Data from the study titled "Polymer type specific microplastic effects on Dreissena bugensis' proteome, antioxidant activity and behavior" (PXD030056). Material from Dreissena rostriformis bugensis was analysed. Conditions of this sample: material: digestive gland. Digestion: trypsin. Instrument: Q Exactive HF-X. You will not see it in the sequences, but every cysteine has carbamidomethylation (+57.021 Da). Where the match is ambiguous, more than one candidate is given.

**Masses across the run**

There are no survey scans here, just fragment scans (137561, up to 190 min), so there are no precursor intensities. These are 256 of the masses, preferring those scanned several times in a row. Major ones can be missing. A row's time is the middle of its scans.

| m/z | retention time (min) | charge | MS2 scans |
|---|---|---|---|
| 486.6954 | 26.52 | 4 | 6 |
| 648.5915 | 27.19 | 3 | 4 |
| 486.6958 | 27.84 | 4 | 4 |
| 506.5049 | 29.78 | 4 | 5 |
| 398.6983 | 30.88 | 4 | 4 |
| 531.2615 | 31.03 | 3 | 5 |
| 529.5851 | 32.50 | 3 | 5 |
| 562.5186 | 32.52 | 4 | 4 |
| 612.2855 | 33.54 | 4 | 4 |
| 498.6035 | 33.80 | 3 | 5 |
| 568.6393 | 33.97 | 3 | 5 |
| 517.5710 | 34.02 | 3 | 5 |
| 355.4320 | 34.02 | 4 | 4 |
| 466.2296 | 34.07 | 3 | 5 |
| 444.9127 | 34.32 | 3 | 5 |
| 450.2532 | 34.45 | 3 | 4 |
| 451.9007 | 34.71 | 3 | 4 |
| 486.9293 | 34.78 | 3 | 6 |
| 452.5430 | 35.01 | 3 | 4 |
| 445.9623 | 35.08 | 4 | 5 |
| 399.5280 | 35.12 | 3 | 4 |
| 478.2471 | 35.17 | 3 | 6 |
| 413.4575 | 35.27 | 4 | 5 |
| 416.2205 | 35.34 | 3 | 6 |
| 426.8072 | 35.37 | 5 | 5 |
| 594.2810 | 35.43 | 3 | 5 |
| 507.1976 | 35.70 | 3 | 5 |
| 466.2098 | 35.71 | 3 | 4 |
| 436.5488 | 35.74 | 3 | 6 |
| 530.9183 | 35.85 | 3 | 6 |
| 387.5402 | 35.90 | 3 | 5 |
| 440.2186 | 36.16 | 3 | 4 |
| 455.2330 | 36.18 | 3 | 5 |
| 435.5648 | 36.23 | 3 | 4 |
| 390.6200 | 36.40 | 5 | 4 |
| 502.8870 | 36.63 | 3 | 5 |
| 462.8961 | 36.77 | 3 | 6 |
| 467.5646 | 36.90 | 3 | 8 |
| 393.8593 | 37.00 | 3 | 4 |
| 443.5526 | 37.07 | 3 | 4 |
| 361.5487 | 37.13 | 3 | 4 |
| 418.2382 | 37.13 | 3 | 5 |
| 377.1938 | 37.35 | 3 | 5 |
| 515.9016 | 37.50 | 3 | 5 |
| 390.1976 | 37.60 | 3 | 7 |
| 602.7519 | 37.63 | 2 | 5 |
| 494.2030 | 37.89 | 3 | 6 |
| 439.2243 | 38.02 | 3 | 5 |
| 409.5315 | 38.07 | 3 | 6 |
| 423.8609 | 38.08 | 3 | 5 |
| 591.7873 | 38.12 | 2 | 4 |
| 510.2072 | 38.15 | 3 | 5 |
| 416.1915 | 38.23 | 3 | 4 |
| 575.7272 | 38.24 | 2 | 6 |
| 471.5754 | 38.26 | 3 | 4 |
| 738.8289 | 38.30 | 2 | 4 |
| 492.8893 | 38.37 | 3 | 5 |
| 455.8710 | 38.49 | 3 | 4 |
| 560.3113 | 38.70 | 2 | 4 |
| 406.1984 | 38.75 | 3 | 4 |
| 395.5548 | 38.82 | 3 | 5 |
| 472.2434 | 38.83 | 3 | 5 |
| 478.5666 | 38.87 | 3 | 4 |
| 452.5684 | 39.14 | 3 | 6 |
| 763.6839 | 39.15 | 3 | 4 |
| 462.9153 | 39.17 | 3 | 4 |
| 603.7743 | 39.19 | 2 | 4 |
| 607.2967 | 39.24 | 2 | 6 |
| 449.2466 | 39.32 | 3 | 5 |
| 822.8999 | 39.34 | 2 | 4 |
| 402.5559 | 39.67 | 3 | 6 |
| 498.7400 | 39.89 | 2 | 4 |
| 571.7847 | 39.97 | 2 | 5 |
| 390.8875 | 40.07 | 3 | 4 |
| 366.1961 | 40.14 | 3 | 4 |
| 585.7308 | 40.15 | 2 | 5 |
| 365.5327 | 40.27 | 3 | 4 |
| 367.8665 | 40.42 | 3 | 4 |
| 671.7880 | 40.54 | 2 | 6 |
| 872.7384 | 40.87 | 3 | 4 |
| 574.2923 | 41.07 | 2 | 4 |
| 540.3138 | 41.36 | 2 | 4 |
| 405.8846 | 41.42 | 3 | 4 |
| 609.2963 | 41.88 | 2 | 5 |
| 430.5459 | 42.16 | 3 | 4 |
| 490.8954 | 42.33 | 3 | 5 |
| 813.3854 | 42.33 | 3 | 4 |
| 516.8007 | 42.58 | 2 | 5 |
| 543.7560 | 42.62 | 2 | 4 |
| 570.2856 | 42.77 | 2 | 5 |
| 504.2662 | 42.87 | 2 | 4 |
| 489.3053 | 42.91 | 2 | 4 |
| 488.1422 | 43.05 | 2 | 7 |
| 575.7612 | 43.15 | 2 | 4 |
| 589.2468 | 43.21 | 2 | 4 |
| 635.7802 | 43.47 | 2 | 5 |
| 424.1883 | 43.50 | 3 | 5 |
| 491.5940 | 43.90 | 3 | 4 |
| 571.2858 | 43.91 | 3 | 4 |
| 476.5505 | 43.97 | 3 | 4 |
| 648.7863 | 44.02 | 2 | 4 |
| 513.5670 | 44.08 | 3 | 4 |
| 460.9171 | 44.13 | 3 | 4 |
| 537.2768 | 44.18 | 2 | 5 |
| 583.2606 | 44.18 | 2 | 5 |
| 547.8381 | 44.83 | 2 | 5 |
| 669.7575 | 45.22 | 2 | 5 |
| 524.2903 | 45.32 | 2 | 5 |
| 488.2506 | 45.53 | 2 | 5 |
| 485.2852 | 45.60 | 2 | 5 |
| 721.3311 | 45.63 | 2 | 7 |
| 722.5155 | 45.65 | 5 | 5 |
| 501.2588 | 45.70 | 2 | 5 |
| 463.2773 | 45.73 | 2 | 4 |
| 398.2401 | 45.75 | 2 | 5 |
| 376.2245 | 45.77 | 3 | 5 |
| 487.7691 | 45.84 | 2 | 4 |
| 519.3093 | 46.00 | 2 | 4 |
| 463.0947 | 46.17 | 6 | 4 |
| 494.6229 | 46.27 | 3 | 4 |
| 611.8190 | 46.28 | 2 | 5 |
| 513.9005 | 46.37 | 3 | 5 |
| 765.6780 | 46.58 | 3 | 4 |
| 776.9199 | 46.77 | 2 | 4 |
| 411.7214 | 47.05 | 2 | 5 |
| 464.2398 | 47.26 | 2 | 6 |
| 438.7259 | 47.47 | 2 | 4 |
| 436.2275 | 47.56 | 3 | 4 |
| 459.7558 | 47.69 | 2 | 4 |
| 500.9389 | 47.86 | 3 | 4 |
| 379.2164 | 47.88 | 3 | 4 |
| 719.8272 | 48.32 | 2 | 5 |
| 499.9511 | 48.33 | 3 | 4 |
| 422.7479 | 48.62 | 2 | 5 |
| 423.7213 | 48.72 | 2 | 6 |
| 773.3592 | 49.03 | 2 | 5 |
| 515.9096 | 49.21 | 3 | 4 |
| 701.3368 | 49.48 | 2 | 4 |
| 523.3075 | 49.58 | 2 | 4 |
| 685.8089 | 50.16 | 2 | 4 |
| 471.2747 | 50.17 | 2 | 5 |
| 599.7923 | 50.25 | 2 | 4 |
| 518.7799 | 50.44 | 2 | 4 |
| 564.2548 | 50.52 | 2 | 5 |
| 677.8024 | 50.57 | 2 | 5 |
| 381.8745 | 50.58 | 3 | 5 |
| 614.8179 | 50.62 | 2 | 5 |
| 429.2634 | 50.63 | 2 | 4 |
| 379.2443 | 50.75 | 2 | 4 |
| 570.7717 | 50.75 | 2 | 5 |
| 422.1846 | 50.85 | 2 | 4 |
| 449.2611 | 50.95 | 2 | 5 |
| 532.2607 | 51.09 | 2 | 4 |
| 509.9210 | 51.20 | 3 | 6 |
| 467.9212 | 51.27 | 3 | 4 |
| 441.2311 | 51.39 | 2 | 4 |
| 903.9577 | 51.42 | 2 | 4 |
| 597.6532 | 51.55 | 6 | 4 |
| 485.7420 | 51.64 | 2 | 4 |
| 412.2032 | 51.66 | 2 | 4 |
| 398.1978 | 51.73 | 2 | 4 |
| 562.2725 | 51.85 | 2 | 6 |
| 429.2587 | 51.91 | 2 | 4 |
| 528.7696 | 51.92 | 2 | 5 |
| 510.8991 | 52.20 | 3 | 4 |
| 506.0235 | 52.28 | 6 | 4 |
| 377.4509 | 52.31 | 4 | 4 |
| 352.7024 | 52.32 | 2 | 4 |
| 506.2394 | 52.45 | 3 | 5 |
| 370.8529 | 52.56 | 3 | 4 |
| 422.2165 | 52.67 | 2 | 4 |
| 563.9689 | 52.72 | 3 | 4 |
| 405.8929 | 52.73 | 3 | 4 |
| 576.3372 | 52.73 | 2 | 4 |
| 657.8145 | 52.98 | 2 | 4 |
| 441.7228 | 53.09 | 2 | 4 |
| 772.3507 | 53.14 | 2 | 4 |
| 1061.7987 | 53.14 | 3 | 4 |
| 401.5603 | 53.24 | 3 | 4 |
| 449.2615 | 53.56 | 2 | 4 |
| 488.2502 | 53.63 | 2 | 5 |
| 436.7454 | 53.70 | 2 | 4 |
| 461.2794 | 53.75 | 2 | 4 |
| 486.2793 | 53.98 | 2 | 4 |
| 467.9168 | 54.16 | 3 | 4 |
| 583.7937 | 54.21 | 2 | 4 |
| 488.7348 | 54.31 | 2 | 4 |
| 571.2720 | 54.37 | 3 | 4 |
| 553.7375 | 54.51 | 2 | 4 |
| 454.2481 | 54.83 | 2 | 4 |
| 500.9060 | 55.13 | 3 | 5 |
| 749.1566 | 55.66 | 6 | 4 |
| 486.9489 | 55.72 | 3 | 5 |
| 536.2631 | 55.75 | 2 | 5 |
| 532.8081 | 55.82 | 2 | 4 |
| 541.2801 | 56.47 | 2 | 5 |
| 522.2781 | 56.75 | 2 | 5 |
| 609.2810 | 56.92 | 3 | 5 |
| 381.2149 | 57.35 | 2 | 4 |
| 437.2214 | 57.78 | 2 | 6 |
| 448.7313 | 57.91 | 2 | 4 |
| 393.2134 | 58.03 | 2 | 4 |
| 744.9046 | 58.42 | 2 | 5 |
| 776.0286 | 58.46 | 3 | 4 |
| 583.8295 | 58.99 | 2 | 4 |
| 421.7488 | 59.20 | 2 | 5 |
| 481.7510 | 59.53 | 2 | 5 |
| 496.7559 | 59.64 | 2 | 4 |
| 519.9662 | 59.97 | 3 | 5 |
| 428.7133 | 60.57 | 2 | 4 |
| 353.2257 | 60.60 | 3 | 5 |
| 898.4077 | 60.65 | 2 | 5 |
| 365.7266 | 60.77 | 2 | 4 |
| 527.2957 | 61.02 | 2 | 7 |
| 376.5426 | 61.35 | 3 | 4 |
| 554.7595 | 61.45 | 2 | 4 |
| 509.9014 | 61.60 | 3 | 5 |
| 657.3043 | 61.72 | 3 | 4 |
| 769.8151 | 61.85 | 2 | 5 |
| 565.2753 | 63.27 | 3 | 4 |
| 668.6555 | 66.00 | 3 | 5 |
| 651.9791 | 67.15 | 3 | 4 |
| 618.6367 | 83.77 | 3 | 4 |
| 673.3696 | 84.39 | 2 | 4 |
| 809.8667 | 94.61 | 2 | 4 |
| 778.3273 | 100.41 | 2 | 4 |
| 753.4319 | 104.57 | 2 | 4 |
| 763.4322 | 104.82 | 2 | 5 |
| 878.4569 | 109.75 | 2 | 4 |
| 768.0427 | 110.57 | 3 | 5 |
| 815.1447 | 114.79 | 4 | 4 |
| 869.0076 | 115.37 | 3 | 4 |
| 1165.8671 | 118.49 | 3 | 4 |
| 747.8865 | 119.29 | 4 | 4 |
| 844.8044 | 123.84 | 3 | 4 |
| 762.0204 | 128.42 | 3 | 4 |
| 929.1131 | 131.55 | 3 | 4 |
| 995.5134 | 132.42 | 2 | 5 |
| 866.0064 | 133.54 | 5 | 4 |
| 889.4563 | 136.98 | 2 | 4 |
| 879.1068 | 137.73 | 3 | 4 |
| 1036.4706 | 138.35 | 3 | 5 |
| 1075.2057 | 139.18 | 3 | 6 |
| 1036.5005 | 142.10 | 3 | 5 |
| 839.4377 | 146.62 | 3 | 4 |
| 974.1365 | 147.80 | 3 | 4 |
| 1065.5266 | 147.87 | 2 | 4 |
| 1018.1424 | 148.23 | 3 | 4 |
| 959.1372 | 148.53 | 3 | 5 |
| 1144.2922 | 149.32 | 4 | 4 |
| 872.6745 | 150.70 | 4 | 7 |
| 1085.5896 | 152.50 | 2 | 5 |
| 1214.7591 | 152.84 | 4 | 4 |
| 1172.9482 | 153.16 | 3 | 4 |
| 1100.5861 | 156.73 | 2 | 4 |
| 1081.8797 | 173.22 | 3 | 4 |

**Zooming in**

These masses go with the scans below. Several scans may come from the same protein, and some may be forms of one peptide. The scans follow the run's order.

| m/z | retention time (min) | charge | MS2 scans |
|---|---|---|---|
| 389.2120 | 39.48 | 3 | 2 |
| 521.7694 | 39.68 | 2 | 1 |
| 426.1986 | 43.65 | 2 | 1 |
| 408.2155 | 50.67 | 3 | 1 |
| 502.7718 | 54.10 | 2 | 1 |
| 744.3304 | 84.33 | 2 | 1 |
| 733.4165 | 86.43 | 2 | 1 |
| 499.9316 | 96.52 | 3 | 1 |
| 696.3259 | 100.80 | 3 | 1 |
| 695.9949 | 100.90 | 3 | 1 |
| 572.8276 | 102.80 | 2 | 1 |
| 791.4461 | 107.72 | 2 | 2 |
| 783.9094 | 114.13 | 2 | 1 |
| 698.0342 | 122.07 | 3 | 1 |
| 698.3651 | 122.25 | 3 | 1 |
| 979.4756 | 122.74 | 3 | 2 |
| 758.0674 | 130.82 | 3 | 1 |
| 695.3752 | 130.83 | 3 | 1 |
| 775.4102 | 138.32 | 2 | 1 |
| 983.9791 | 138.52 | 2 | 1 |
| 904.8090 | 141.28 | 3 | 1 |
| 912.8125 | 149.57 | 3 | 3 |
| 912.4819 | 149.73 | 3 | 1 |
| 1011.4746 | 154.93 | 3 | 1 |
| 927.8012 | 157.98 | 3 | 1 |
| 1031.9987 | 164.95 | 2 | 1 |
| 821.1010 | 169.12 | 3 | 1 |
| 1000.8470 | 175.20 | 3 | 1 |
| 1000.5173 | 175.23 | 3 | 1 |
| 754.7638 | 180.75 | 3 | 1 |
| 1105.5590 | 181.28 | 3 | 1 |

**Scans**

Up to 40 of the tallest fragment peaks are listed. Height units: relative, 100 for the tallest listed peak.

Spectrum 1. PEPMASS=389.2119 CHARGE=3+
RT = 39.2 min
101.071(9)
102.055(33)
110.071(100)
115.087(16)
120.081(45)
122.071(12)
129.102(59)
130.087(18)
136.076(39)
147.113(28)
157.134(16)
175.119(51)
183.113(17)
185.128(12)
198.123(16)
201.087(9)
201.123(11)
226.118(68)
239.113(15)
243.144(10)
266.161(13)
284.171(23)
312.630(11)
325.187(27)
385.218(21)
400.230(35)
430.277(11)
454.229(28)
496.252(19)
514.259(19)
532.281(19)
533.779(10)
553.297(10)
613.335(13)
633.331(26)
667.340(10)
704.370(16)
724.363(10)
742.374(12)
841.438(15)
Putative IDs:
#1 VPQVEVETHK (prob. 0.99)
Protein: Dynein heavy chain, cytoplasmic (DPMN_093307, A0A9D4R1R3, Dreissena polymorpha)
Explained peaks:
101.071	immonium Q
102.055	immonium E
110.071	immonium H
129.102	y1-H2O
130.087	y1-NH3
147.113	y1
266.161	y2-H2O
284.171	y2
325.187	b3
385.218	y3
454.229	int. PQVE
496.252	y4-H2O
514.259	y4
533.779	y9++
553.297	b5
613.335	y5
724.363	y6-H2O
742.374	y6
841.438	y7

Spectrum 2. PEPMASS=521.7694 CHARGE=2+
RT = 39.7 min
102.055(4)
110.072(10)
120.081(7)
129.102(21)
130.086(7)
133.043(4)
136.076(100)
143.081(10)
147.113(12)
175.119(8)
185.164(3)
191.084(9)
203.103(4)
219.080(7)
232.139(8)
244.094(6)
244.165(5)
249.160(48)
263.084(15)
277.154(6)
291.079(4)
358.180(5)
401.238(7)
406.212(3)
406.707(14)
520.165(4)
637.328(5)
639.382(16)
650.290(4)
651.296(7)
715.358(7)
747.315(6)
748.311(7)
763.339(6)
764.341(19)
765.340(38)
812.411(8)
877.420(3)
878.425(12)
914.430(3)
Putative IDs:
#1 SMANPPQAVK (prob. 0.90)
Protein: Dynein heavy chain, cytoplasmic (DPMN_093307, A0A9D4R1R3, Dreissena polymorpha)
Explained peaks:
129.102	y1-H2O
130.086	y1-NH3
147.113	y1
191.084	a2
219.080	b2
639.382	y6
878.425	b9-H2O

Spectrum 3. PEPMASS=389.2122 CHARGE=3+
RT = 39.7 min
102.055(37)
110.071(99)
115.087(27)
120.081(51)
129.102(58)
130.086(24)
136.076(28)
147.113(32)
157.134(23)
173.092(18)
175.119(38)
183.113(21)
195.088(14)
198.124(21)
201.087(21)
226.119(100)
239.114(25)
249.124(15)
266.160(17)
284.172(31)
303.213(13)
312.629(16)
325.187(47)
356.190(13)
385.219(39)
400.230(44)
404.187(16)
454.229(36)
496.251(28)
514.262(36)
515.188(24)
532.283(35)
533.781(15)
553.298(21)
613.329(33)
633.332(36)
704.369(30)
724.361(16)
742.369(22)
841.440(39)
The same precursor as scan 1 and at about the same time. Recurring here: that scan's y1, y2, y3, y4, y5, y6, y7 and y9++.
Putative IDs:
#1 VPQVEVETHK (prob. 0.99)
Protein: Dynein heavy chain, cytoplasmic (DPMN_093307, A0A9D4R1R3, Dreissena polymorpha)
Explained peaks:
102.055	immonium E
110.071	immonium H
129.102	y1-H2O
130.086	y1-NH3
147.113	y1
249.124	y4-NH3++
266.160	y2-H2O
284.172	y2
325.187	b3
356.190	y9+++
385.219	y3
454.229	int. PQVE
496.251	y4-H2O
514.262	y4
533.781	y9++
553.298	b5
613.329	y5
724.361	y6-H2O
742.369	y6
841.440	y7

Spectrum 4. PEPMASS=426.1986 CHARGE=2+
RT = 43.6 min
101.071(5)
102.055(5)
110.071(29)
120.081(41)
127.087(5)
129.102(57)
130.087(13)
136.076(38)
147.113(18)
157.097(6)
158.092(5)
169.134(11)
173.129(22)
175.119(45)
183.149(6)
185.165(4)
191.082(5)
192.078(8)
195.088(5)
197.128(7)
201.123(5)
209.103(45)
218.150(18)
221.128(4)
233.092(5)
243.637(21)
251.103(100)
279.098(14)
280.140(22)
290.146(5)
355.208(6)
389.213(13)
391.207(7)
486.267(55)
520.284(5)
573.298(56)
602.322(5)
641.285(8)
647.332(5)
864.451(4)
Putative IDs:
#1 DYSPVDR (prob. 0.99)
Protein: Dynein heavy chain, cytoplasmic (DPMN_093307, A0A9D4R1R3, Dreissena polymorpha)
Explained peaks:
136.076	immonium Y
158.092	y1-NH3
169.134	int. PV-CO
175.119	y1
197.128	int. PV
243.637	y4++
251.103	a2
279.098	b2
290.146	y2
389.213	y3
486.267	y4
573.298	y5

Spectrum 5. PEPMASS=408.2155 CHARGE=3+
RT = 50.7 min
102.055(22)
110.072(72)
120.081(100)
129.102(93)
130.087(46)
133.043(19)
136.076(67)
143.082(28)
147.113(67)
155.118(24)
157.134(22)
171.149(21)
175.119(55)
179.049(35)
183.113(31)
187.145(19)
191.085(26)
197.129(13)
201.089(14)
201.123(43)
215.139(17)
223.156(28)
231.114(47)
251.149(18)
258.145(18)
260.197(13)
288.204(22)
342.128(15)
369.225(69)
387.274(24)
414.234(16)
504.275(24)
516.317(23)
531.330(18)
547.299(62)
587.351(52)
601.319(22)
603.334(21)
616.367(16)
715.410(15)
Putative IDs:
#1 EFTNKVDLEK (prob. 0.90)
Protein: Dynein heavy chain, cytoplasmic (DPMN_093307, A0A9D4R1R3, Dreissena polymorpha)
Explained peaks:
102.055	a1
120.081	immonium F
129.102	y1-H2O
130.087	y1-NH3
147.113	y1
258.145	y2-H2O
414.234	y7-H2O++
504.275	y4
547.299	y9++
603.334	y5

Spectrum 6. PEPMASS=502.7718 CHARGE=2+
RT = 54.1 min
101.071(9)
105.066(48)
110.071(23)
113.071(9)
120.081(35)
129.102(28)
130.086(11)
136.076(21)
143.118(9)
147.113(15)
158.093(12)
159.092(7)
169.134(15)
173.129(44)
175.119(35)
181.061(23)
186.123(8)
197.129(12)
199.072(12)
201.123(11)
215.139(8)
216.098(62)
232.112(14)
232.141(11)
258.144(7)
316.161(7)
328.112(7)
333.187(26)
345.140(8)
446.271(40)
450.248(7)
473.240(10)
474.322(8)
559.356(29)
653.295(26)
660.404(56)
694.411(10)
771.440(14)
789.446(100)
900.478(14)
Putative IDs:
#1 SQETLLTGR (prob. 0.99)
Protein: Dynein heavy chain, cytoplasmic (DPMN_093307, A0A9D4R1R3, Dreissena polymorpha)
Explained peaks:
101.071	immonium Q
158.093	y1-NH3
175.119	y1
197.129	int. TL-H2O
199.072	b2-NH3
215.139	int. TL
216.098	b2
232.141	y2
316.161	y3-NH3
328.112	b3-NH3
333.187	y3
345.140	b3
446.271	y4
450.248	y8-H2O++
559.356	y5
660.404	y6
771.440	y7-H2O
789.446	y7
900.478	y8-NH3

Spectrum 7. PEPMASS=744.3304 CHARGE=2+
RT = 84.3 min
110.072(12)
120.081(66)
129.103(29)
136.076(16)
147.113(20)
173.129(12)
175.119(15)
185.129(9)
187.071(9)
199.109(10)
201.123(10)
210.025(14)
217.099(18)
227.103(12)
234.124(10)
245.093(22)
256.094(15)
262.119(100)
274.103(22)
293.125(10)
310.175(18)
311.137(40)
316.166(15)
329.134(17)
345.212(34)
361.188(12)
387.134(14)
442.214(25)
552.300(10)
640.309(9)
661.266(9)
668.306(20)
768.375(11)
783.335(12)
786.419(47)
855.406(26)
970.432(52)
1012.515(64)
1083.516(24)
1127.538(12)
Putative IDs:
#1 EGSMLDSSEELYK (prob. 0.99)
Protein: Dynein heavy chain, cytoplasmic (DPMN_093307, A0A9D4R1R3, Dreissena polymorpha)
Explained peaks:
129.103	y1-H2O
136.076	immonium Y
147.113	y1
187.071	b2
256.094	b3-H2O
274.103	b3
310.175	y2
387.134	b4-H2O
552.300	y4
768.375	y6
855.406	y7
970.432	y8
1083.516	y9

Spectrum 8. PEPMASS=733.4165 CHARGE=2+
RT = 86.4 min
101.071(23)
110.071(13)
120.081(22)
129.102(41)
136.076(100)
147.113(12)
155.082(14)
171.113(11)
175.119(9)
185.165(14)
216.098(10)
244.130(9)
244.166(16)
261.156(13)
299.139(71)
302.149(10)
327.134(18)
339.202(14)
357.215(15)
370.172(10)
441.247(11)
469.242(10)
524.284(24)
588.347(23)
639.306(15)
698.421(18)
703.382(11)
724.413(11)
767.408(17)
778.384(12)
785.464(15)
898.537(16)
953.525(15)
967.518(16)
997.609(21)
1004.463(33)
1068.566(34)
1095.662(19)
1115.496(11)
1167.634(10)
Putative IDs:
#1 TPNGVVLSPVQLNK (prob. 0.90)
Protein: Dynein heavy chain, cytoplasmic (DPMN_093307, A0A9D4R1R3, Dreissena polymorpha)
Explained peaks:
101.071	immonium Q
129.102	y1-H2O
147.113	y1
171.113	a2
244.130	y2-NH3
261.156	y2
357.215	y3-NH3
370.172	b4
441.247	a5
469.242	b5
698.421	y6
724.413	p-H2O++
898.537	y8
997.609	y9

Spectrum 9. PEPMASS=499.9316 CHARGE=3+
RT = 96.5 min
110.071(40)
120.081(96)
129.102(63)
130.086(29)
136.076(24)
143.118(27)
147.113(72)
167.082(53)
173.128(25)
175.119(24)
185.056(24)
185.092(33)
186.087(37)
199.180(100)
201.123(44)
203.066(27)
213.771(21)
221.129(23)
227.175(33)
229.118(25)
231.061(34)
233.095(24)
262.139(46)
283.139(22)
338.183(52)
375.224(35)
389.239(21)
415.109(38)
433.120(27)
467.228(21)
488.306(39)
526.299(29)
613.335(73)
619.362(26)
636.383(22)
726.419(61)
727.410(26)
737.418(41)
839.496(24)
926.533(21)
Putative IDs:
#1 ILDDDSIISHLEK (prob. 0.99)
Protein: Dynein heavy chain, cytoplasmic (DPMN_093307, A0A9D4R1R3, Dreissena polymorpha)
Explained peaks:
110.071	immonium H
129.102	y1-H2O
130.086	y1-NH3
147.113	y1
199.180	a2
227.175	b2
338.183	int. ISH
389.239	y3
433.120	int. DDDS
467.228	int. SHLE
526.299	y4
613.335	y5
726.419	y6
839.496	y7
926.533	y8

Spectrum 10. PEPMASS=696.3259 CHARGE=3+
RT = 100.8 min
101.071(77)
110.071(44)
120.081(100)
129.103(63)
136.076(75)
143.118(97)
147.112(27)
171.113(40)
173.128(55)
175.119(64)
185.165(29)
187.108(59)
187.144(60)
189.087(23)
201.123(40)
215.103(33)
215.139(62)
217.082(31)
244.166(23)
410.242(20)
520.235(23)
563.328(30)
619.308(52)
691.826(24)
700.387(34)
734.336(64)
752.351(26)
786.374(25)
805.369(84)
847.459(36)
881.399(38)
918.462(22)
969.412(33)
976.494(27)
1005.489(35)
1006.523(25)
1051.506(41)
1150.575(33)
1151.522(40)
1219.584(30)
Putative IDs:
#1 GLQSESTYDQEFHQFLR selected as M+2 (prob. 0.90)
#2 GLQ[+0.9840]SESTYDQEFHQFLR selected as M+1 (prob. 0.10)
Deamidation and a 13C precursor both add about 1 Da.
Protein: Dynein heavy chain, cytoplasmic (DPMN_093307, A0A9D4R1R3, Dreissena polymorpha)
Explained peaks for the leading candidate:
101.071	immonium Q
110.071	immonium H
120.081	immonium F
136.076	immonium Y
143.118	a2
171.113	b2
175.119	y1
563.328	y4
691.826	y10++
700.387	y5
847.459	y6
976.494	y7
1219.584	y9

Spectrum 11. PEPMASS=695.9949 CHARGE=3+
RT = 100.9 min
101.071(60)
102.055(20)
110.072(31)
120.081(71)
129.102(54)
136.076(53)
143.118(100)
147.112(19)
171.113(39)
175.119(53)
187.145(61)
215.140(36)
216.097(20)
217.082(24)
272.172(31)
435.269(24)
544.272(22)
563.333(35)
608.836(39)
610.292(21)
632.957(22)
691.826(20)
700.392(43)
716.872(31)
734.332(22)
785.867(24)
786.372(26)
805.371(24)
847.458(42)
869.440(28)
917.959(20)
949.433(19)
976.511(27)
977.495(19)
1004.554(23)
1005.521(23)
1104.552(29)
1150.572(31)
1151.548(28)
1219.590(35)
Putative IDs:
#1 GLQSESTYDQEFHQFLR selected as M+1 (prob. 0.99)
Protein: Dynein heavy chain, cytoplasmic (DPMN_093307, A0A9D4R1R3, Dreissena polymorpha)
Explained peaks:
101.071	immonium Q
102.055	immonium E
110.072	immonium H
120.081	immonium F
136.076	immonium Y
143.118	a2
171.113	b2
175.119	y1
216.097	int. QS
217.082	int. SE
435.269	y3
544.272	y8-NH3++
563.333	y4
610.292	y9++
691.826	y10++
700.392	y5
785.867	y12++
786.372	y12++ isotope
847.458	y6
949.433	y15-NH3++
976.511	y7
1104.552	y8
1219.590	y9

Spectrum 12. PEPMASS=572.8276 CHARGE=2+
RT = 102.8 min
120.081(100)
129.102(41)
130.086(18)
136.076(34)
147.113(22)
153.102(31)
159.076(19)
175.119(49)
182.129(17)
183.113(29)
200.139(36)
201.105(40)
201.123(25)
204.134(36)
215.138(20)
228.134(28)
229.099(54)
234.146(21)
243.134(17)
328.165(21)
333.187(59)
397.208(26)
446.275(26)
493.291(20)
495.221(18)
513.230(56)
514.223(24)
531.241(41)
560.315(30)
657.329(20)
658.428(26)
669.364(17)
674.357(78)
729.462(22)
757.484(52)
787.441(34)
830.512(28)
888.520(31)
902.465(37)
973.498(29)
Putative IDs:
#1 GTPMVVELIGK selected as M+1 (prob. 0.99)
Protein: Dynein heavy chain, cytoplasmic (DPMN_093307, A0A9D4R1R3, Dreissena polymorpha)
Explained peaks:
129.102	y1-H2O
130.086	y1-NH3
147.113	y1
159.076	b2
204.134	y2
228.134	a3
493.291	y9++
757.484	y7
888.520	y8

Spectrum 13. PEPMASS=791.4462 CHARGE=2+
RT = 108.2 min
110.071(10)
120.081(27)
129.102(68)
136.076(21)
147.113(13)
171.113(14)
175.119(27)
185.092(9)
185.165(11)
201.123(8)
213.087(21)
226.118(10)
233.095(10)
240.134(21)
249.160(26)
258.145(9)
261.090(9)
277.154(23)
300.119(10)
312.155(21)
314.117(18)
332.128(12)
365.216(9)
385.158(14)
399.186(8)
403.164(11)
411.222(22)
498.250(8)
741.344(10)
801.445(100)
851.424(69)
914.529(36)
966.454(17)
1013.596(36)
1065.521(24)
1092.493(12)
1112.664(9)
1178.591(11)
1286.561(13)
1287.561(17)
Putative IDs:
#1 VASPDVVIPTIDTVR (prob. 0.99)
Protein: Dynein heavy chain, cytoplasmic (DPMN_093307, A0A9D4R1R3, Dreissena polymorpha)
Explained peaks:
171.113	b2
175.119	y1
240.134	b3-H2O
258.145	b3
300.119	int. SPD
312.155	int. PDV
399.186	int. SPDV
411.222	int. PDVV
801.445	y7
914.529	y8
1013.596	y9
1112.664	y10

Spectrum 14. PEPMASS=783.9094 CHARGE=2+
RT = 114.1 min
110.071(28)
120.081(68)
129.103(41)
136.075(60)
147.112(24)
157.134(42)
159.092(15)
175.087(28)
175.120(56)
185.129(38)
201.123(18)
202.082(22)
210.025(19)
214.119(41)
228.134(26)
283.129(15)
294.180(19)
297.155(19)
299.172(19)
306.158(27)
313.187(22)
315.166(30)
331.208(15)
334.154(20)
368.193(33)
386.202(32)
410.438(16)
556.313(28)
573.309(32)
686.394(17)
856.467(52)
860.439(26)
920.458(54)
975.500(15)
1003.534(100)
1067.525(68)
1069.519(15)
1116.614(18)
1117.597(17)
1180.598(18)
Putative IDs:
#1 ALNSLFSM[+15.9949]LNQGVR selected as M+1 (prob. 0.99)
Protein: Dynein heavy chain, cytoplasmic (DPMN_093307, A0A9D4R1R3, Dreissena polymorpha)
Explained peaks:
120.081	immonium F
157.134	a2
175.120	y1
185.129	b2
201.123	int. SL
202.082	int. NS
228.134	int. LN
297.155	int. LNS-H2O
299.172	b3
315.166	int. LNS
331.208	y3
368.193	b4-H2O
386.202	b4
573.309	y5
686.394	y6
856.467	y8-CH4SO
920.458	y8
975.500	b9-H2O
1003.534	y9-CH4SO
1067.525	y9
1116.614	y10-CH4SO
1180.598	y10

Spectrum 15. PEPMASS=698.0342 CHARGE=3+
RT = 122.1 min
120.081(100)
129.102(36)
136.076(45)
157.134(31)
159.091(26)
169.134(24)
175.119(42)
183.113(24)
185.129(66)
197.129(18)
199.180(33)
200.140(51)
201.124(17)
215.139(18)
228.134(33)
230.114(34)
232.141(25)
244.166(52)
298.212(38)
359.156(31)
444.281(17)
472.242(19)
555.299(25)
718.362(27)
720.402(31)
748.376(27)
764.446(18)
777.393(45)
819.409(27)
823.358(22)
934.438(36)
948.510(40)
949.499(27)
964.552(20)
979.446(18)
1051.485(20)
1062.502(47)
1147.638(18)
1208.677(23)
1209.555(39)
Putative IDs:
#1 LAIITQELFQDTYSHVGR selected as M+1 (prob. 0.99)
Protein: Dynein heavy chain, cytoplasmic (DPMN_093307, A0A9D4R1R3, Dreissena polymorpha)
Explained peaks:
120.081	immonium F
136.076	immonium Y
157.134	a2
175.119	y1
185.129	b2
197.129	int. IT-H2O
215.139	int. IT
230.114	int. TQ
232.141	y2
298.212	b3
359.156	int. TQE
472.242	int. ITQE
555.299	y5
718.362	y6
819.409	y7
934.438	y8
1062.502	y9
1209.555	y10

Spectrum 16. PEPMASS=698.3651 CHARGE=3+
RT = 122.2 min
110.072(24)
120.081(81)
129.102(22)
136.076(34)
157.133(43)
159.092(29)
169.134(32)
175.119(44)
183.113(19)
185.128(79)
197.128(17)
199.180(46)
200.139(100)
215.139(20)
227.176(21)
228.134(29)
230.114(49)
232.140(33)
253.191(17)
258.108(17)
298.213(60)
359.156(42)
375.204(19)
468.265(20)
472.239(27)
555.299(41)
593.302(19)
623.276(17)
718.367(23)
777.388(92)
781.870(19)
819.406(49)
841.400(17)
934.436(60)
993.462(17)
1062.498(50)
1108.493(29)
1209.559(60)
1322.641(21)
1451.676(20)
Putative IDs:
#1 LAIITQ[+0.9840]ELFQDTYSHVGR selected as M+1 (prob. 0.60)
#2 LAIITQELFQDTYSHVGR selected as M+2 (prob. 0.30)
Deamidation and a 13C precursor both add about 1 Da.
Protein: Dynein heavy chain, cytoplasmic (DPMN_093307, A0A9D4R1R3, Dreissena polymorpha)
Explained peaks for the leading candidate:
110.072	immonium H
120.081	immonium F
136.076	immonium Y
157.133	a2
175.119	y1
185.128	b2
197.128	int. IT-H2O
199.180	int. II-CO
215.139	int. IT
227.176	int. II
232.140	y2
298.213	b3
468.265	y4
555.299	y5
718.367	y6
781.870	y13-H2O++
819.406	y7
841.400	y14++
934.436	y8
1062.498	y9
1209.559	y10
1322.641	y11
1451.676	y12

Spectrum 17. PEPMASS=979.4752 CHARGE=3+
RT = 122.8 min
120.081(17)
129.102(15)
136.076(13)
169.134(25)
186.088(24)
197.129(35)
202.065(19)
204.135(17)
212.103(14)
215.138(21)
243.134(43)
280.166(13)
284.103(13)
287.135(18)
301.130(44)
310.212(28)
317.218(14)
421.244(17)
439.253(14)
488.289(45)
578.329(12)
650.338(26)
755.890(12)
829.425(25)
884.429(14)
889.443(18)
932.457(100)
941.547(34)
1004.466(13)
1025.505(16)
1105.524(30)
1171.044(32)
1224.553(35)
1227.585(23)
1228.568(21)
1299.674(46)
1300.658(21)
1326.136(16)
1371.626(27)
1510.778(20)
Putative IDs:
#1 ANTPVLMCSVPGYDASGRVDDLATELGK (prob. 0.90)
Protein: Dynein heavy chain, cytoplasmic (DPMN_093307, A0A9D4R1R3, Dreissena polymorpha)
Explained peaks:
129.102	y1-H2O
136.076	immonium Y
186.088	b2
204.135	y2
287.135	b3
310.212	int. PVL
317.218	y3
578.329	b6-H2O
829.425	y8-NH3
932.457	y18++
1025.505	y20++
1105.524	y21++
1171.044	y22++
1227.585	b12

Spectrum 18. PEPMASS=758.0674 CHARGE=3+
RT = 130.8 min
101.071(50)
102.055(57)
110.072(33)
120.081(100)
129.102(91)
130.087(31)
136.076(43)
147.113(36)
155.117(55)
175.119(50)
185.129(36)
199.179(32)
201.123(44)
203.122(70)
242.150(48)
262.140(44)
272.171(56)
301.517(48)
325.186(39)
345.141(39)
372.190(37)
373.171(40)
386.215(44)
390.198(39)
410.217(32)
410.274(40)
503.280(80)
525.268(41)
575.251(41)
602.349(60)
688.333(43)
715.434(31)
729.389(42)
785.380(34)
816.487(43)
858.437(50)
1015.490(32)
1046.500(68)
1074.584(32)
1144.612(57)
Putative IDs:
#1 VMSQEIQQAIAEQTLVIQDK (prob. 0.99)
Protein: Dynein heavy chain, cytoplasmic (DPMN_093307, A0A9D4R1R3, Dreissena polymorpha)
Explained peaks:
101.071	immonium Q
102.055	immonium E
129.102	y1-H2O
130.087	y1-NH3
147.113	y1
203.122	a2
262.140	y2
345.141	int. SQE
372.190	y3-H2O
373.171	y3-NH3
390.198	y3
503.280	y4
575.251	b5
602.349	y5
688.333	b6
715.434	y6
816.487	y7
1015.490	b9
1144.612	y10

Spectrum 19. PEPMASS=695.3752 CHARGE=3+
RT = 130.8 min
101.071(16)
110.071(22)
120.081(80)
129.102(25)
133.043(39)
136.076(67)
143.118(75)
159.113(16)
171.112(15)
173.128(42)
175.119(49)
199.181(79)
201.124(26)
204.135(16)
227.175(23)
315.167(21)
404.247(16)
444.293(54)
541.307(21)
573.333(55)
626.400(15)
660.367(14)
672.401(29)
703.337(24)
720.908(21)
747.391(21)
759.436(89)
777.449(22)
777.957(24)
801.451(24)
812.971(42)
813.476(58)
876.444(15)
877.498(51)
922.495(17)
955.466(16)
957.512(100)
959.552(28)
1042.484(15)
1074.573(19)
Putative IDs:
#1 GICEALRPLDSLSVEGLVR (prob. 0.99)
Protein: Dynein heavy chain, cytoplasmic (DPMN_093307, A0A9D4R1R3, Dreissena polymorpha)
Explained peaks:
133.043	immonium C(cam)
143.118	a2
171.112	b2
173.128	int. SL-CO
175.119	y1
201.124	int. SL
444.293	y4
573.333	y5
672.401	y6
720.908	y13++
747.391	b14-H2O++
759.436	y7
777.449	y14++
777.957	y14++ isotope
812.971	y15++
813.476	y15++ isotope
877.498	y16++
957.512	y17++
959.552	y9
1074.573	y10

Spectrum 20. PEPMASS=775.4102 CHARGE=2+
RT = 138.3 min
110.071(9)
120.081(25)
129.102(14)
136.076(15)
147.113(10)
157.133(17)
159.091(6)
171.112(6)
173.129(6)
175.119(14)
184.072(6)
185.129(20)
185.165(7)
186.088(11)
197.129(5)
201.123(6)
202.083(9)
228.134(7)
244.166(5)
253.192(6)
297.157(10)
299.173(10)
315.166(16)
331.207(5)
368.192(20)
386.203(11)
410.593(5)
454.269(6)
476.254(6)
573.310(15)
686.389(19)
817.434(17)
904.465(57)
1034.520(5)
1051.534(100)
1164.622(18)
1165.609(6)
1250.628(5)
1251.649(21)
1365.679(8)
Putative IDs:
#1 ALNSLFSMLNQGVR (prob. 0.99)
Protein: Dynein heavy chain, cytoplasmic (DPMN_093307, A0A9D4R1R3, Dreissena polymorpha)
Explained peaks:
120.081	immonium F
157.133	a2
173.129	int. SL-CO
175.119	y1
184.072	int. NS-H2O
185.129	b2
186.088	int. QG
201.123	int. SL
202.083	int. NS
228.134	int. LN
297.157	int. LNS-H2O
299.173	b3
315.166	int. LNS
331.207	y3
368.192	b4-H2O
386.203	b4
573.310	y5
686.389	y6
817.434	y7
904.465	y8
1051.534	y9
1164.622	y10
1251.649	y11

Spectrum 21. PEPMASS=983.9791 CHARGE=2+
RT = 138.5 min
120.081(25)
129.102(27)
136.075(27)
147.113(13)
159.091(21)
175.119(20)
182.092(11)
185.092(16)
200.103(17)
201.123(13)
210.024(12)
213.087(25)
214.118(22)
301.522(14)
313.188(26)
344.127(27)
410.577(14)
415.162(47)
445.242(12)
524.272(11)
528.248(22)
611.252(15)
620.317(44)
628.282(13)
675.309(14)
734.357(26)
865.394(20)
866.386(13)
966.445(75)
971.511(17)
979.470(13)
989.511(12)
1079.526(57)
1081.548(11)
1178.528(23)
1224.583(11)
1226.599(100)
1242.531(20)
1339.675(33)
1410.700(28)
Putative IDs:
#1 VNPDMAIFITMNPGYAGR (prob. 0.99)
Protein: Dynein heavy chain, cytoplasmic (DPMN_093307, A0A9D4R1R3, Dreissena polymorpha)
Explained peaks:
120.081	immonium F
136.075	immonium Y
175.119	y1
185.092	int. PD-CO
213.087	int. PD
214.118	b2
344.127	int. PDM
415.162	int. PDMA
528.248	int. PDMAI
611.252	b6-NH3
620.317	y6
628.282	b6
734.357	y7
865.394	y8
966.445	y9
1079.526	y10
1226.599	y11
1339.675	y12
1410.700	y13

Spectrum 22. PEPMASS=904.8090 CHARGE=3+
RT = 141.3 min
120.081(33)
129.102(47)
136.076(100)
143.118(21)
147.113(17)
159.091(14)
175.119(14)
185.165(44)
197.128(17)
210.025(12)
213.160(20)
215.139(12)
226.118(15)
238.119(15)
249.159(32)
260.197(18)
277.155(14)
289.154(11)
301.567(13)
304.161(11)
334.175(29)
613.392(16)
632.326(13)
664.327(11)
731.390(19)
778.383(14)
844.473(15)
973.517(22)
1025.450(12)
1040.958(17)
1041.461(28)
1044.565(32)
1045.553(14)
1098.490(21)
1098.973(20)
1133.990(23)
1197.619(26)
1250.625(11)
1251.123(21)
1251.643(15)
Putative IDs:
#1 VLGSTFAHAADKELDLAEIVENEIK (prob. 0.90)
Protein: Dynein heavy chain, cytoplasmic (DPMN_093307, A0A9D4R1R3, Dreissena polymorpha)
Explained peaks:
120.081	immonium F
129.102	y1-H2O
147.113	y1
185.165	a2
213.160	b2
260.197	y2
632.326	y5
664.327	b13++
731.390	y6
778.383	b15++
844.473	y7
973.517	y8
1044.565	y9
1045.553	y19-H2O++
1250.625	y23++
1251.123	y23++ isotope

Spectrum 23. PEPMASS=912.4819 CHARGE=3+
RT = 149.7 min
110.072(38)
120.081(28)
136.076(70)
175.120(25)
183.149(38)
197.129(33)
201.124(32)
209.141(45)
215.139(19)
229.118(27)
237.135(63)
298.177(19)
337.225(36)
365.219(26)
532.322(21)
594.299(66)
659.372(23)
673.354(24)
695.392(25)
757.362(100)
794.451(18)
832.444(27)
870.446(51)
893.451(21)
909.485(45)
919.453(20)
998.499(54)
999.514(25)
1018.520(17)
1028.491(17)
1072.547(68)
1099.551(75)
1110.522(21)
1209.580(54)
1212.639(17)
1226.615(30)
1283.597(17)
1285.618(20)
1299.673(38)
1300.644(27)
Putative IDs:
#1 HVPVVYVDYPGPISLTQIYGTFNR (prob. 0.99)
Protein: Dynein heavy chain, cytoplasmic (DPMN_093307, A0A9D4R1R3, Dreissena polymorpha)
Explained peaks:
110.072	immonium H
120.081	immonium F
136.076	immonium Y
175.120	y1
197.129	int. VP
201.124	int. IS
209.141	a2
215.139	int. LT
237.135	b2
298.177	int. PIS
365.219	int. PGPI
532.322	b5
594.299	y5
673.354	int. PVVYVD
695.392	b6
757.362	y6
794.451	b7
832.444	y15++
870.446	y7
909.485	b8
998.499	y8
1072.547	b9
1099.551	y9
1212.639	y10
1226.615	b11
1299.673	y11

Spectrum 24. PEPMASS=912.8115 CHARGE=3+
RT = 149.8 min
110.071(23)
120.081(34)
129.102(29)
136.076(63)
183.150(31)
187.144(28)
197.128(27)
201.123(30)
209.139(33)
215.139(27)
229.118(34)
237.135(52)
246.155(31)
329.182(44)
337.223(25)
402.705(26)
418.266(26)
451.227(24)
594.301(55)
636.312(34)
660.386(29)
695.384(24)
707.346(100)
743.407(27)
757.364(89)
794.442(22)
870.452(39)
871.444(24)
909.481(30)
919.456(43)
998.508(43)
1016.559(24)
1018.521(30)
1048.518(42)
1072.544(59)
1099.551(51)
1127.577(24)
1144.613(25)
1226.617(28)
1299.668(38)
Putative IDs:
#1 HVPVVYVDYPGPISLTQIYGTFNR selected as M+1 (prob. 0.99)
Protein: Dynein heavy chain, cytoplasmic (DPMN_093307, A0A9D4R1R3, Dreissena polymorpha)
Explained peaks:
110.071	immonium H
120.081	immonium F
136.076	immonium Y
187.144	int. LT-CO
197.128	int. VP
201.123	int. IS
209.139	a2
215.139	int. LT
237.135	b2
594.301	y5
695.384	b6
757.364	y6
794.442	b7
870.452	y7
909.481	b8
998.508	y8
1072.544	b9
1099.551	y9
1226.617	b11
1299.668	y11

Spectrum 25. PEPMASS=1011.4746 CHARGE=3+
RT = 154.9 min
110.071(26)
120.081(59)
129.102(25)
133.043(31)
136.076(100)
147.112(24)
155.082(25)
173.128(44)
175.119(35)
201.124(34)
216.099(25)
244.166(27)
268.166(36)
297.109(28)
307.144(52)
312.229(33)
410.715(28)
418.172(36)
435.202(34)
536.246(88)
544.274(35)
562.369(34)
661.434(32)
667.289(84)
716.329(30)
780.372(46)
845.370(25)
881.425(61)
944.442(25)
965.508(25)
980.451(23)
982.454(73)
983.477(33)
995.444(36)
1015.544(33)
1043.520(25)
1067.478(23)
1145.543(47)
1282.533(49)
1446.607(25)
Putative IDs:
#1 MNTLLANGEVPGLFEGDEYTTLMTQCK (prob. 0.90)
Protein: Dynein heavy chain, cytoplasmic (DPMN_093307, A0A9D4R1R3, Dreissena polymorpha)
Explained peaks:
120.081	immonium F
129.102	y1-H2O
133.043	immonium C(cam)
136.076	immonium Y
147.112	y1
155.082	int. PG
216.099	int. NT
268.166	int. PGL
307.144	y2
418.172	y3-NH3
435.202	y3
536.246	y4
544.274	int. PGLFE
667.289	y5
780.372	y6
881.425	y7
944.442	b9
982.454	y8
995.444	y17++
1043.520	b10
1145.543	y9
1446.607	y12

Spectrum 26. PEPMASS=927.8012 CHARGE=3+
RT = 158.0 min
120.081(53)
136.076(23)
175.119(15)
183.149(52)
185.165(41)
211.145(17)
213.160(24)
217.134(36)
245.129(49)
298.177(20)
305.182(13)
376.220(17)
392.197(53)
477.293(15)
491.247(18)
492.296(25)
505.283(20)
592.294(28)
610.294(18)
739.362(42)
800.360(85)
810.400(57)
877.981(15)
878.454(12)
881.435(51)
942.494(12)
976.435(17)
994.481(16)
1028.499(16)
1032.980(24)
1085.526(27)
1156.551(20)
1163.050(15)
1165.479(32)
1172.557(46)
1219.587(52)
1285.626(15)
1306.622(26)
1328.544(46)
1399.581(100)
Putative IDs:
#1 IVPFFILCDEQLSPQSHYDFGLR (prob. 0.90)
Protein: Dynein heavy chain, cytoplasmic (DPMN_093307, A0A9D4R1R3, Dreissena polymorpha)
Explained peaks:
120.081	immonium F
136.076	immonium Y
175.119	y1
185.165	a2
213.160	b2
298.177	int. LSP
392.197	int. PFF
492.296	y4
505.283	int. PFFI
610.294	y10++
976.435	y16++
994.481	y8
1032.980	y17++
1163.050	y19++
1219.587	y10
1306.622	y11

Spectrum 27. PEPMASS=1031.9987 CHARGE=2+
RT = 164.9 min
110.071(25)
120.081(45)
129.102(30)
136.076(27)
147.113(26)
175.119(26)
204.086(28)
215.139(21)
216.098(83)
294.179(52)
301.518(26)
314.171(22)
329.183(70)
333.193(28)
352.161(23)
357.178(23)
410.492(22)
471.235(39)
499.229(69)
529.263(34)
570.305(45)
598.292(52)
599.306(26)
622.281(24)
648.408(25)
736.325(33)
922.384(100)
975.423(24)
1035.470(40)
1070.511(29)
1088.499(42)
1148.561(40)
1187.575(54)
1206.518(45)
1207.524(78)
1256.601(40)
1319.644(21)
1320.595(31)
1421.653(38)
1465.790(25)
Putative IDs:
#1 NTLEAICLLLGENSSDWK (prob. 0.90)
Protein: Dynein heavy chain, cytoplasmic (DPMN_093307, A0A9D4R1R3, Dreissena polymorpha)
Explained peaks:
129.102	y1-H2O
147.113	y1
216.098	b2
314.171	int. LEA
329.183	b3
333.193	y2
529.263	b5
622.281	y5
736.325	y6
922.384	y8
1035.470	y9
1148.561	y10
1421.653	y12

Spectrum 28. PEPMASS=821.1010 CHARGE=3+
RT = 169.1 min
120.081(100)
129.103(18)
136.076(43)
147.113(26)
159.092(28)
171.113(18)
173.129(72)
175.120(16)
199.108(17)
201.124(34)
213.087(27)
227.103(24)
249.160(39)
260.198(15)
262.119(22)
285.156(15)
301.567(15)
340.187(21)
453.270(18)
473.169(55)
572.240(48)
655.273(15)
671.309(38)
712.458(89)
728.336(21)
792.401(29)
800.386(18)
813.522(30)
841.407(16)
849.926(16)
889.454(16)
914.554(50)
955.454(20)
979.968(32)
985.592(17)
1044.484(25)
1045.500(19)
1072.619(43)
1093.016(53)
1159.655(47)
Putative IDs:
#1 SLPDMEVVGLNFSSATTPELLLK (prob. 0.90)
Protein: Dynein heavy chain, cytoplasmic (DPMN_093307, A0A9D4R1R3, Dreissena polymorpha)
Explained peaks:
120.081	immonium F
129.103	y1-H2O
147.113	y1
171.113	int. GL
173.129	a2
199.108	int. TP
201.124	b2
213.087	int. PD
227.103	int. PE
260.198	y2
262.119	int. NF
285.156	int. GLN
340.187	int. PEL
453.270	int. PELL
473.169	int. PDME
572.240	int. PDMEV
655.273	b6-H2O
671.309	int. PDMEVV
712.458	y6
914.554	y8
985.592	y9
1072.619	y10
1159.655	y11

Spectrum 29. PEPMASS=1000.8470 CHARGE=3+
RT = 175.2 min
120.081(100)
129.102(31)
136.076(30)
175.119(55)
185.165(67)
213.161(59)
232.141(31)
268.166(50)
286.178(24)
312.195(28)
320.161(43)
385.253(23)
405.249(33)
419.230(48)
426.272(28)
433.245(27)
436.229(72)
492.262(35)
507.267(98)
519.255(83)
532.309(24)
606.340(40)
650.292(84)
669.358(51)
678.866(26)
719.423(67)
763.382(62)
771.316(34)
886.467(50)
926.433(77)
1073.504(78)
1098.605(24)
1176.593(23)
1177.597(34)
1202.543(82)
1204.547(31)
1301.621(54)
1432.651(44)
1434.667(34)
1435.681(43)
Putative IDs:
#1 LVPSLKPYAEPLTSAMVEFYLMSQER selected as M+1 (prob. 0.90)
Protein: Dynein heavy chain, cytoplasmic (DPMN_093307, A0A9D4R1R3, Dreissena polymorpha)
Explained peaks:
120.081	immonium F
136.076	immonium Y
175.119	y1
185.165	a2
213.161	b2
426.272	int. PSLK
519.255	y4
650.292	y5
763.382	y6
926.433	y7
1073.504	y8
1098.605	b10
1202.543	y9
1301.621	y10
1432.651	y11

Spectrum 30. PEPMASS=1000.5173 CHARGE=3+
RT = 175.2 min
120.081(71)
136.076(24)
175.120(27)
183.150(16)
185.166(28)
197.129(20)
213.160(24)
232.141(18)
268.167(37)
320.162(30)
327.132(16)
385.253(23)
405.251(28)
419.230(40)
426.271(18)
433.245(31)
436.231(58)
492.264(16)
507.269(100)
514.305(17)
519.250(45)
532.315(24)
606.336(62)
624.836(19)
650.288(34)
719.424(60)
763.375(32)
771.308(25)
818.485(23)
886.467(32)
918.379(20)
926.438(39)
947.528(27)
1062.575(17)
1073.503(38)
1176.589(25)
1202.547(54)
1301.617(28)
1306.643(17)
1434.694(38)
Putative IDs:
#1 LVPSLKPYAEPLTSAMVEFYLMSQER (prob. 0.90)
Protein: Dynein heavy chain, cytoplasmic (DPMN_093307, A0A9D4R1R3, Dreissena polymorpha)
Explained peaks:
120.081	immonium F
136.076	immonium Y
175.120	y1
185.166	a2
213.160	b2
426.271	int. PSLK
519.250	y4
650.288	y5
763.375	y6
926.438	y7
1073.503	y8
1202.547	y9
1301.617	y10
1434.694	y25-H2O++
Probably co-isolated: ITAFVPNDGCLNFIEENDEVLVAGFGR, 3+, precursor 999.49. Ions: y2 232.141, b4 433.245, y4 436.231, y5 507.269, b5 532.315, y6 606.336, y8 818.485, y9 947.528

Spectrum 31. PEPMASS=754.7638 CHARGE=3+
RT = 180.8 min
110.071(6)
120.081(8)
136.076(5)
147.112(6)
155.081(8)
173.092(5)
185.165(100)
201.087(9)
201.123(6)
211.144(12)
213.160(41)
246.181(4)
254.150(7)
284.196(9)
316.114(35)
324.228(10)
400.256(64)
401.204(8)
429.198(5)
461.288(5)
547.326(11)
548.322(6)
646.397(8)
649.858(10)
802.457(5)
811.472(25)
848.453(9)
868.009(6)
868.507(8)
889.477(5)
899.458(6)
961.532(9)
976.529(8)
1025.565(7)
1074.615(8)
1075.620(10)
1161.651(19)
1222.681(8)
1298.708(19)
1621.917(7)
Putative IDs:
#1 LVAEDIPLLHSLLSDVFPGVK (prob. 0.99)
Protein: Dynein heavy chain, cytoplasmic (DPMN_093307, A0A9D4R1R3, Dreissena polymorpha)
Explained peaks:
110.071	immonium H
120.081	immonium F
147.112	y1
155.081	int. PG
173.092	int. AE-CO
185.165	a2
201.087	int. AE
201.123	int. SL
211.144	int. IP
213.160	b2
246.181	y2
254.150	int. PGV
284.196	b3
316.114	int. AED
324.228	int. IPL
400.256	y4
429.198	int. AEDI
461.288	int. PLLH
547.326	y5
548.322	int. PLLHS
646.397	y6
649.858	y12++
802.457	y15-H2O++
811.472	y15++
848.453	y8
868.009	y16++
868.507	y16++ isotope
961.532	y9
1025.565	y19++
1074.615	y10
1075.620	y10 isotope
1161.651	y11
1298.708	y12
1621.917	y15

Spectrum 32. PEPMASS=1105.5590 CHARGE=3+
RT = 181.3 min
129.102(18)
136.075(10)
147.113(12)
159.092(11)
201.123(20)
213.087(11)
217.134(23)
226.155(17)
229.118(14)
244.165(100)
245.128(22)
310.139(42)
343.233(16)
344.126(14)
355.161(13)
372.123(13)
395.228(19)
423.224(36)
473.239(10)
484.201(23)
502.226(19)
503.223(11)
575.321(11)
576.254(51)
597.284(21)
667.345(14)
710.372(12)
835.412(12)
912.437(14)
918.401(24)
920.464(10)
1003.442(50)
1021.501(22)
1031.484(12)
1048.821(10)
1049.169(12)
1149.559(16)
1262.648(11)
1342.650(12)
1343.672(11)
Putative IDs:
#1 GQTVEEASIAENLPEQEILIQSVMETMVPK selected as M+1 (prob. 0.90)
Protein: Dynein heavy chain, cytoplasmic (DPMN_093307, A0A9D4R1R3, Dreissena polymorpha)
Explained peaks:
129.102	y1-H2O
147.113	y1
226.155	y2-H2O
244.165	y2
343.233	y3
355.161	int. PEQ
484.201	int. PEQE
575.321	y5
597.284	int. PEQEI
710.372	int. PEQEIL
835.412	y7
1021.501	y9
1149.559	y10
1262.648	y11
1342.650	b13

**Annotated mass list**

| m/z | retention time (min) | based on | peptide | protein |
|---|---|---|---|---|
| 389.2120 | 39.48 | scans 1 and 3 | VPQVEVETHK | Dynein heavy chain, cytoplasmic (A0A9D4R1R3) |
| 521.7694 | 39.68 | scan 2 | SMANPPQAVK | Dynein heavy chain, cytoplasmic (A0A9D4R1R3) |
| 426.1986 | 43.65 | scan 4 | DYSPVDR | Dynein heavy chain, cytoplasmic (A0A9D4R1R3) |
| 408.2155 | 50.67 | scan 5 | EFTNKVDLEK | Dynein heavy chain, cytoplasmic (A0A9D4R1R3) |
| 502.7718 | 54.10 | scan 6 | SQETLLTGR | Dynein heavy chain, cytoplasmic (A0A9D4R1R3) |
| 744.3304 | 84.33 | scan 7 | EGSMLDSSEELYK | Dynein heavy chain, cytoplasmic (A0A9D4R1R3) |
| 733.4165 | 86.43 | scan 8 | TPNGVVLSPVQLNK | Dynein heavy chain, cytoplasmic (A0A9D4R1R3) |
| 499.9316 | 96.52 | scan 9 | ILDDDSIISHLEK | Dynein heavy chain, cytoplasmic (A0A9D4R1R3) |
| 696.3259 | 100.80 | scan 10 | GLQSESTYDQEFHQFLR selected as M+2 | Dynein heavy chain, cytoplasmic (A0A9D4R1R3) |
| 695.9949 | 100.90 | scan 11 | GLQSESTYDQEFHQFLR selected as M+1 | Dynein heavy chain, cytoplasmic (A0A9D4R1R3) |
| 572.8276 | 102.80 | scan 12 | GTPMVVELIGK selected as M+1 | Dynein heavy chain, cytoplasmic (A0A9D4R1R3) |
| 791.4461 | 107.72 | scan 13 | VASPDVVIPTIDTVR | Dynein heavy chain, cytoplasmic (A0A9D4R1R3) |
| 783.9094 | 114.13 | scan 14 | ALNSLFSM[+15.9949]LNQGVR selected as M+1 | Dynein heavy chain, cytoplasmic (A0A9D4R1R3) |
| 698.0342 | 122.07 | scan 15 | LAIITQELFQDTYSHVGR selected as M+1 | Dynein heavy chain, cytoplasmic (A0A9D4R1R3) |
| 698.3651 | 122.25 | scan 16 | LAIITQ[+0.9840]ELFQDTYSHVGR selected as M+1 (uncertain) | Dynein heavy chain, cytoplasmic (A0A9D4R1R3) |
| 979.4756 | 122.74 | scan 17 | ANTPVLMCSVPGYDASGRVDDLATELGK | Dynein heavy chain, cytoplasmic (A0A9D4R1R3) |
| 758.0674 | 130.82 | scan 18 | VMSQEIQQAIAEQTLVIQDK | Dynein heavy chain, cytoplasmic (A0A9D4R1R3) |
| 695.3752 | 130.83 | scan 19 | GICEALRPLDSLSVEGLVR | Dynein heavy chain, cytoplasmic (A0A9D4R1R3) |
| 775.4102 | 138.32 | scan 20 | ALNSLFSMLNQGVR | Dynein heavy chain, cytoplasmic (A0A9D4R1R3) |
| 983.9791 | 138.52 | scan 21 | VNPDMAIFITMNPGYAGR | Dynein heavy chain, cytoplasmic (A0A9D4R1R3) |
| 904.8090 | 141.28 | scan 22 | VLGSTFAHAADKELDLAEIVENEIK | Dynein heavy chain, cytoplasmic (A0A9D4R1R3) |
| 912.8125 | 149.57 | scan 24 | HVPVVYVDYPGPISLTQIYGTFNR selected as M+1 | Dynein heavy chain, cytoplasmic (A0A9D4R1R3) |
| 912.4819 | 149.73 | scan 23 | HVPVVYVDYPGPISLTQIYGTFNR | Dynein heavy chain, cytoplasmic (A0A9D4R1R3) |
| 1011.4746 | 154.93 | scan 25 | MNTLLANGEVPGLFEGDEYTTLMTQCK | Dynein heavy chain, cytoplasmic (A0A9D4R1R3) |
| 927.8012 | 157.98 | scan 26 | IVPFFILCDEQLSPQSHYDFGLR | Dynein heavy chain, cytoplasmic (A0A9D4R1R3) |
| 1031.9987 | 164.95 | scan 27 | NTLEAICLLLGENSSDWK | Dynein heavy chain, cytoplasmic (A0A9D4R1R3) |
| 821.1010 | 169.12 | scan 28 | SLPDMEVVGLNFSSATTPELLLK | Dynein heavy chain, cytoplasmic (A0A9D4R1R3) |
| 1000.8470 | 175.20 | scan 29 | LVPSLKPYAEPLTSAMVEFYLMSQER selected as M+1 | Dynein heavy chain, cytoplasmic (A0A9D4R1R3) |
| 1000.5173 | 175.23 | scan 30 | LVPSLKPYAEPLTSAMVEFYLMSQER | Dynein heavy chain, cytoplasmic (A0A9D4R1R3) |
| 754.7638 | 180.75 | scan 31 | LVAEDIPLLHSLLSDVFPGVK | Dynein heavy chain, cytoplasmic (A0A9D4R1R3) |
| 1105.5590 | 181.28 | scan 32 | GQTVEEASIAENLPEQEILIQSVMETMVPK selected as M+1 | Dynein heavy chain, cytoplasmic (A0A9D4R1R3) |

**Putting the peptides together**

- Scans 1, 2, 3, 4, 5, 6, 7, 8, 9, 10, 11, 12, 13, 14, 15, 16, 17, 18, 19, 20, 21, 22, 23, 24, 25, 26, 27, 28, 29, 30, 31 and 32: 26 peptides of Dynein heavy chain, cytoplasmic (DPMN_093307, A0A9D4R1R3, Dreissena polymorpha). These scans cover residues 1992-2002, 2006-2023, 2067-2089, 2117-2167, 2448-2461, 2546-2570, 2605-2627, 2638-2651, 2724-2747, 2752-2777, 2799-2817, 3040-3046, 3168-3194, 3200-3212, 3268-3277, 3415-3434, 3524-3551, 3975-3987, 4076-4093, 4114-4139 and 4232-4284 of its 4291 residues.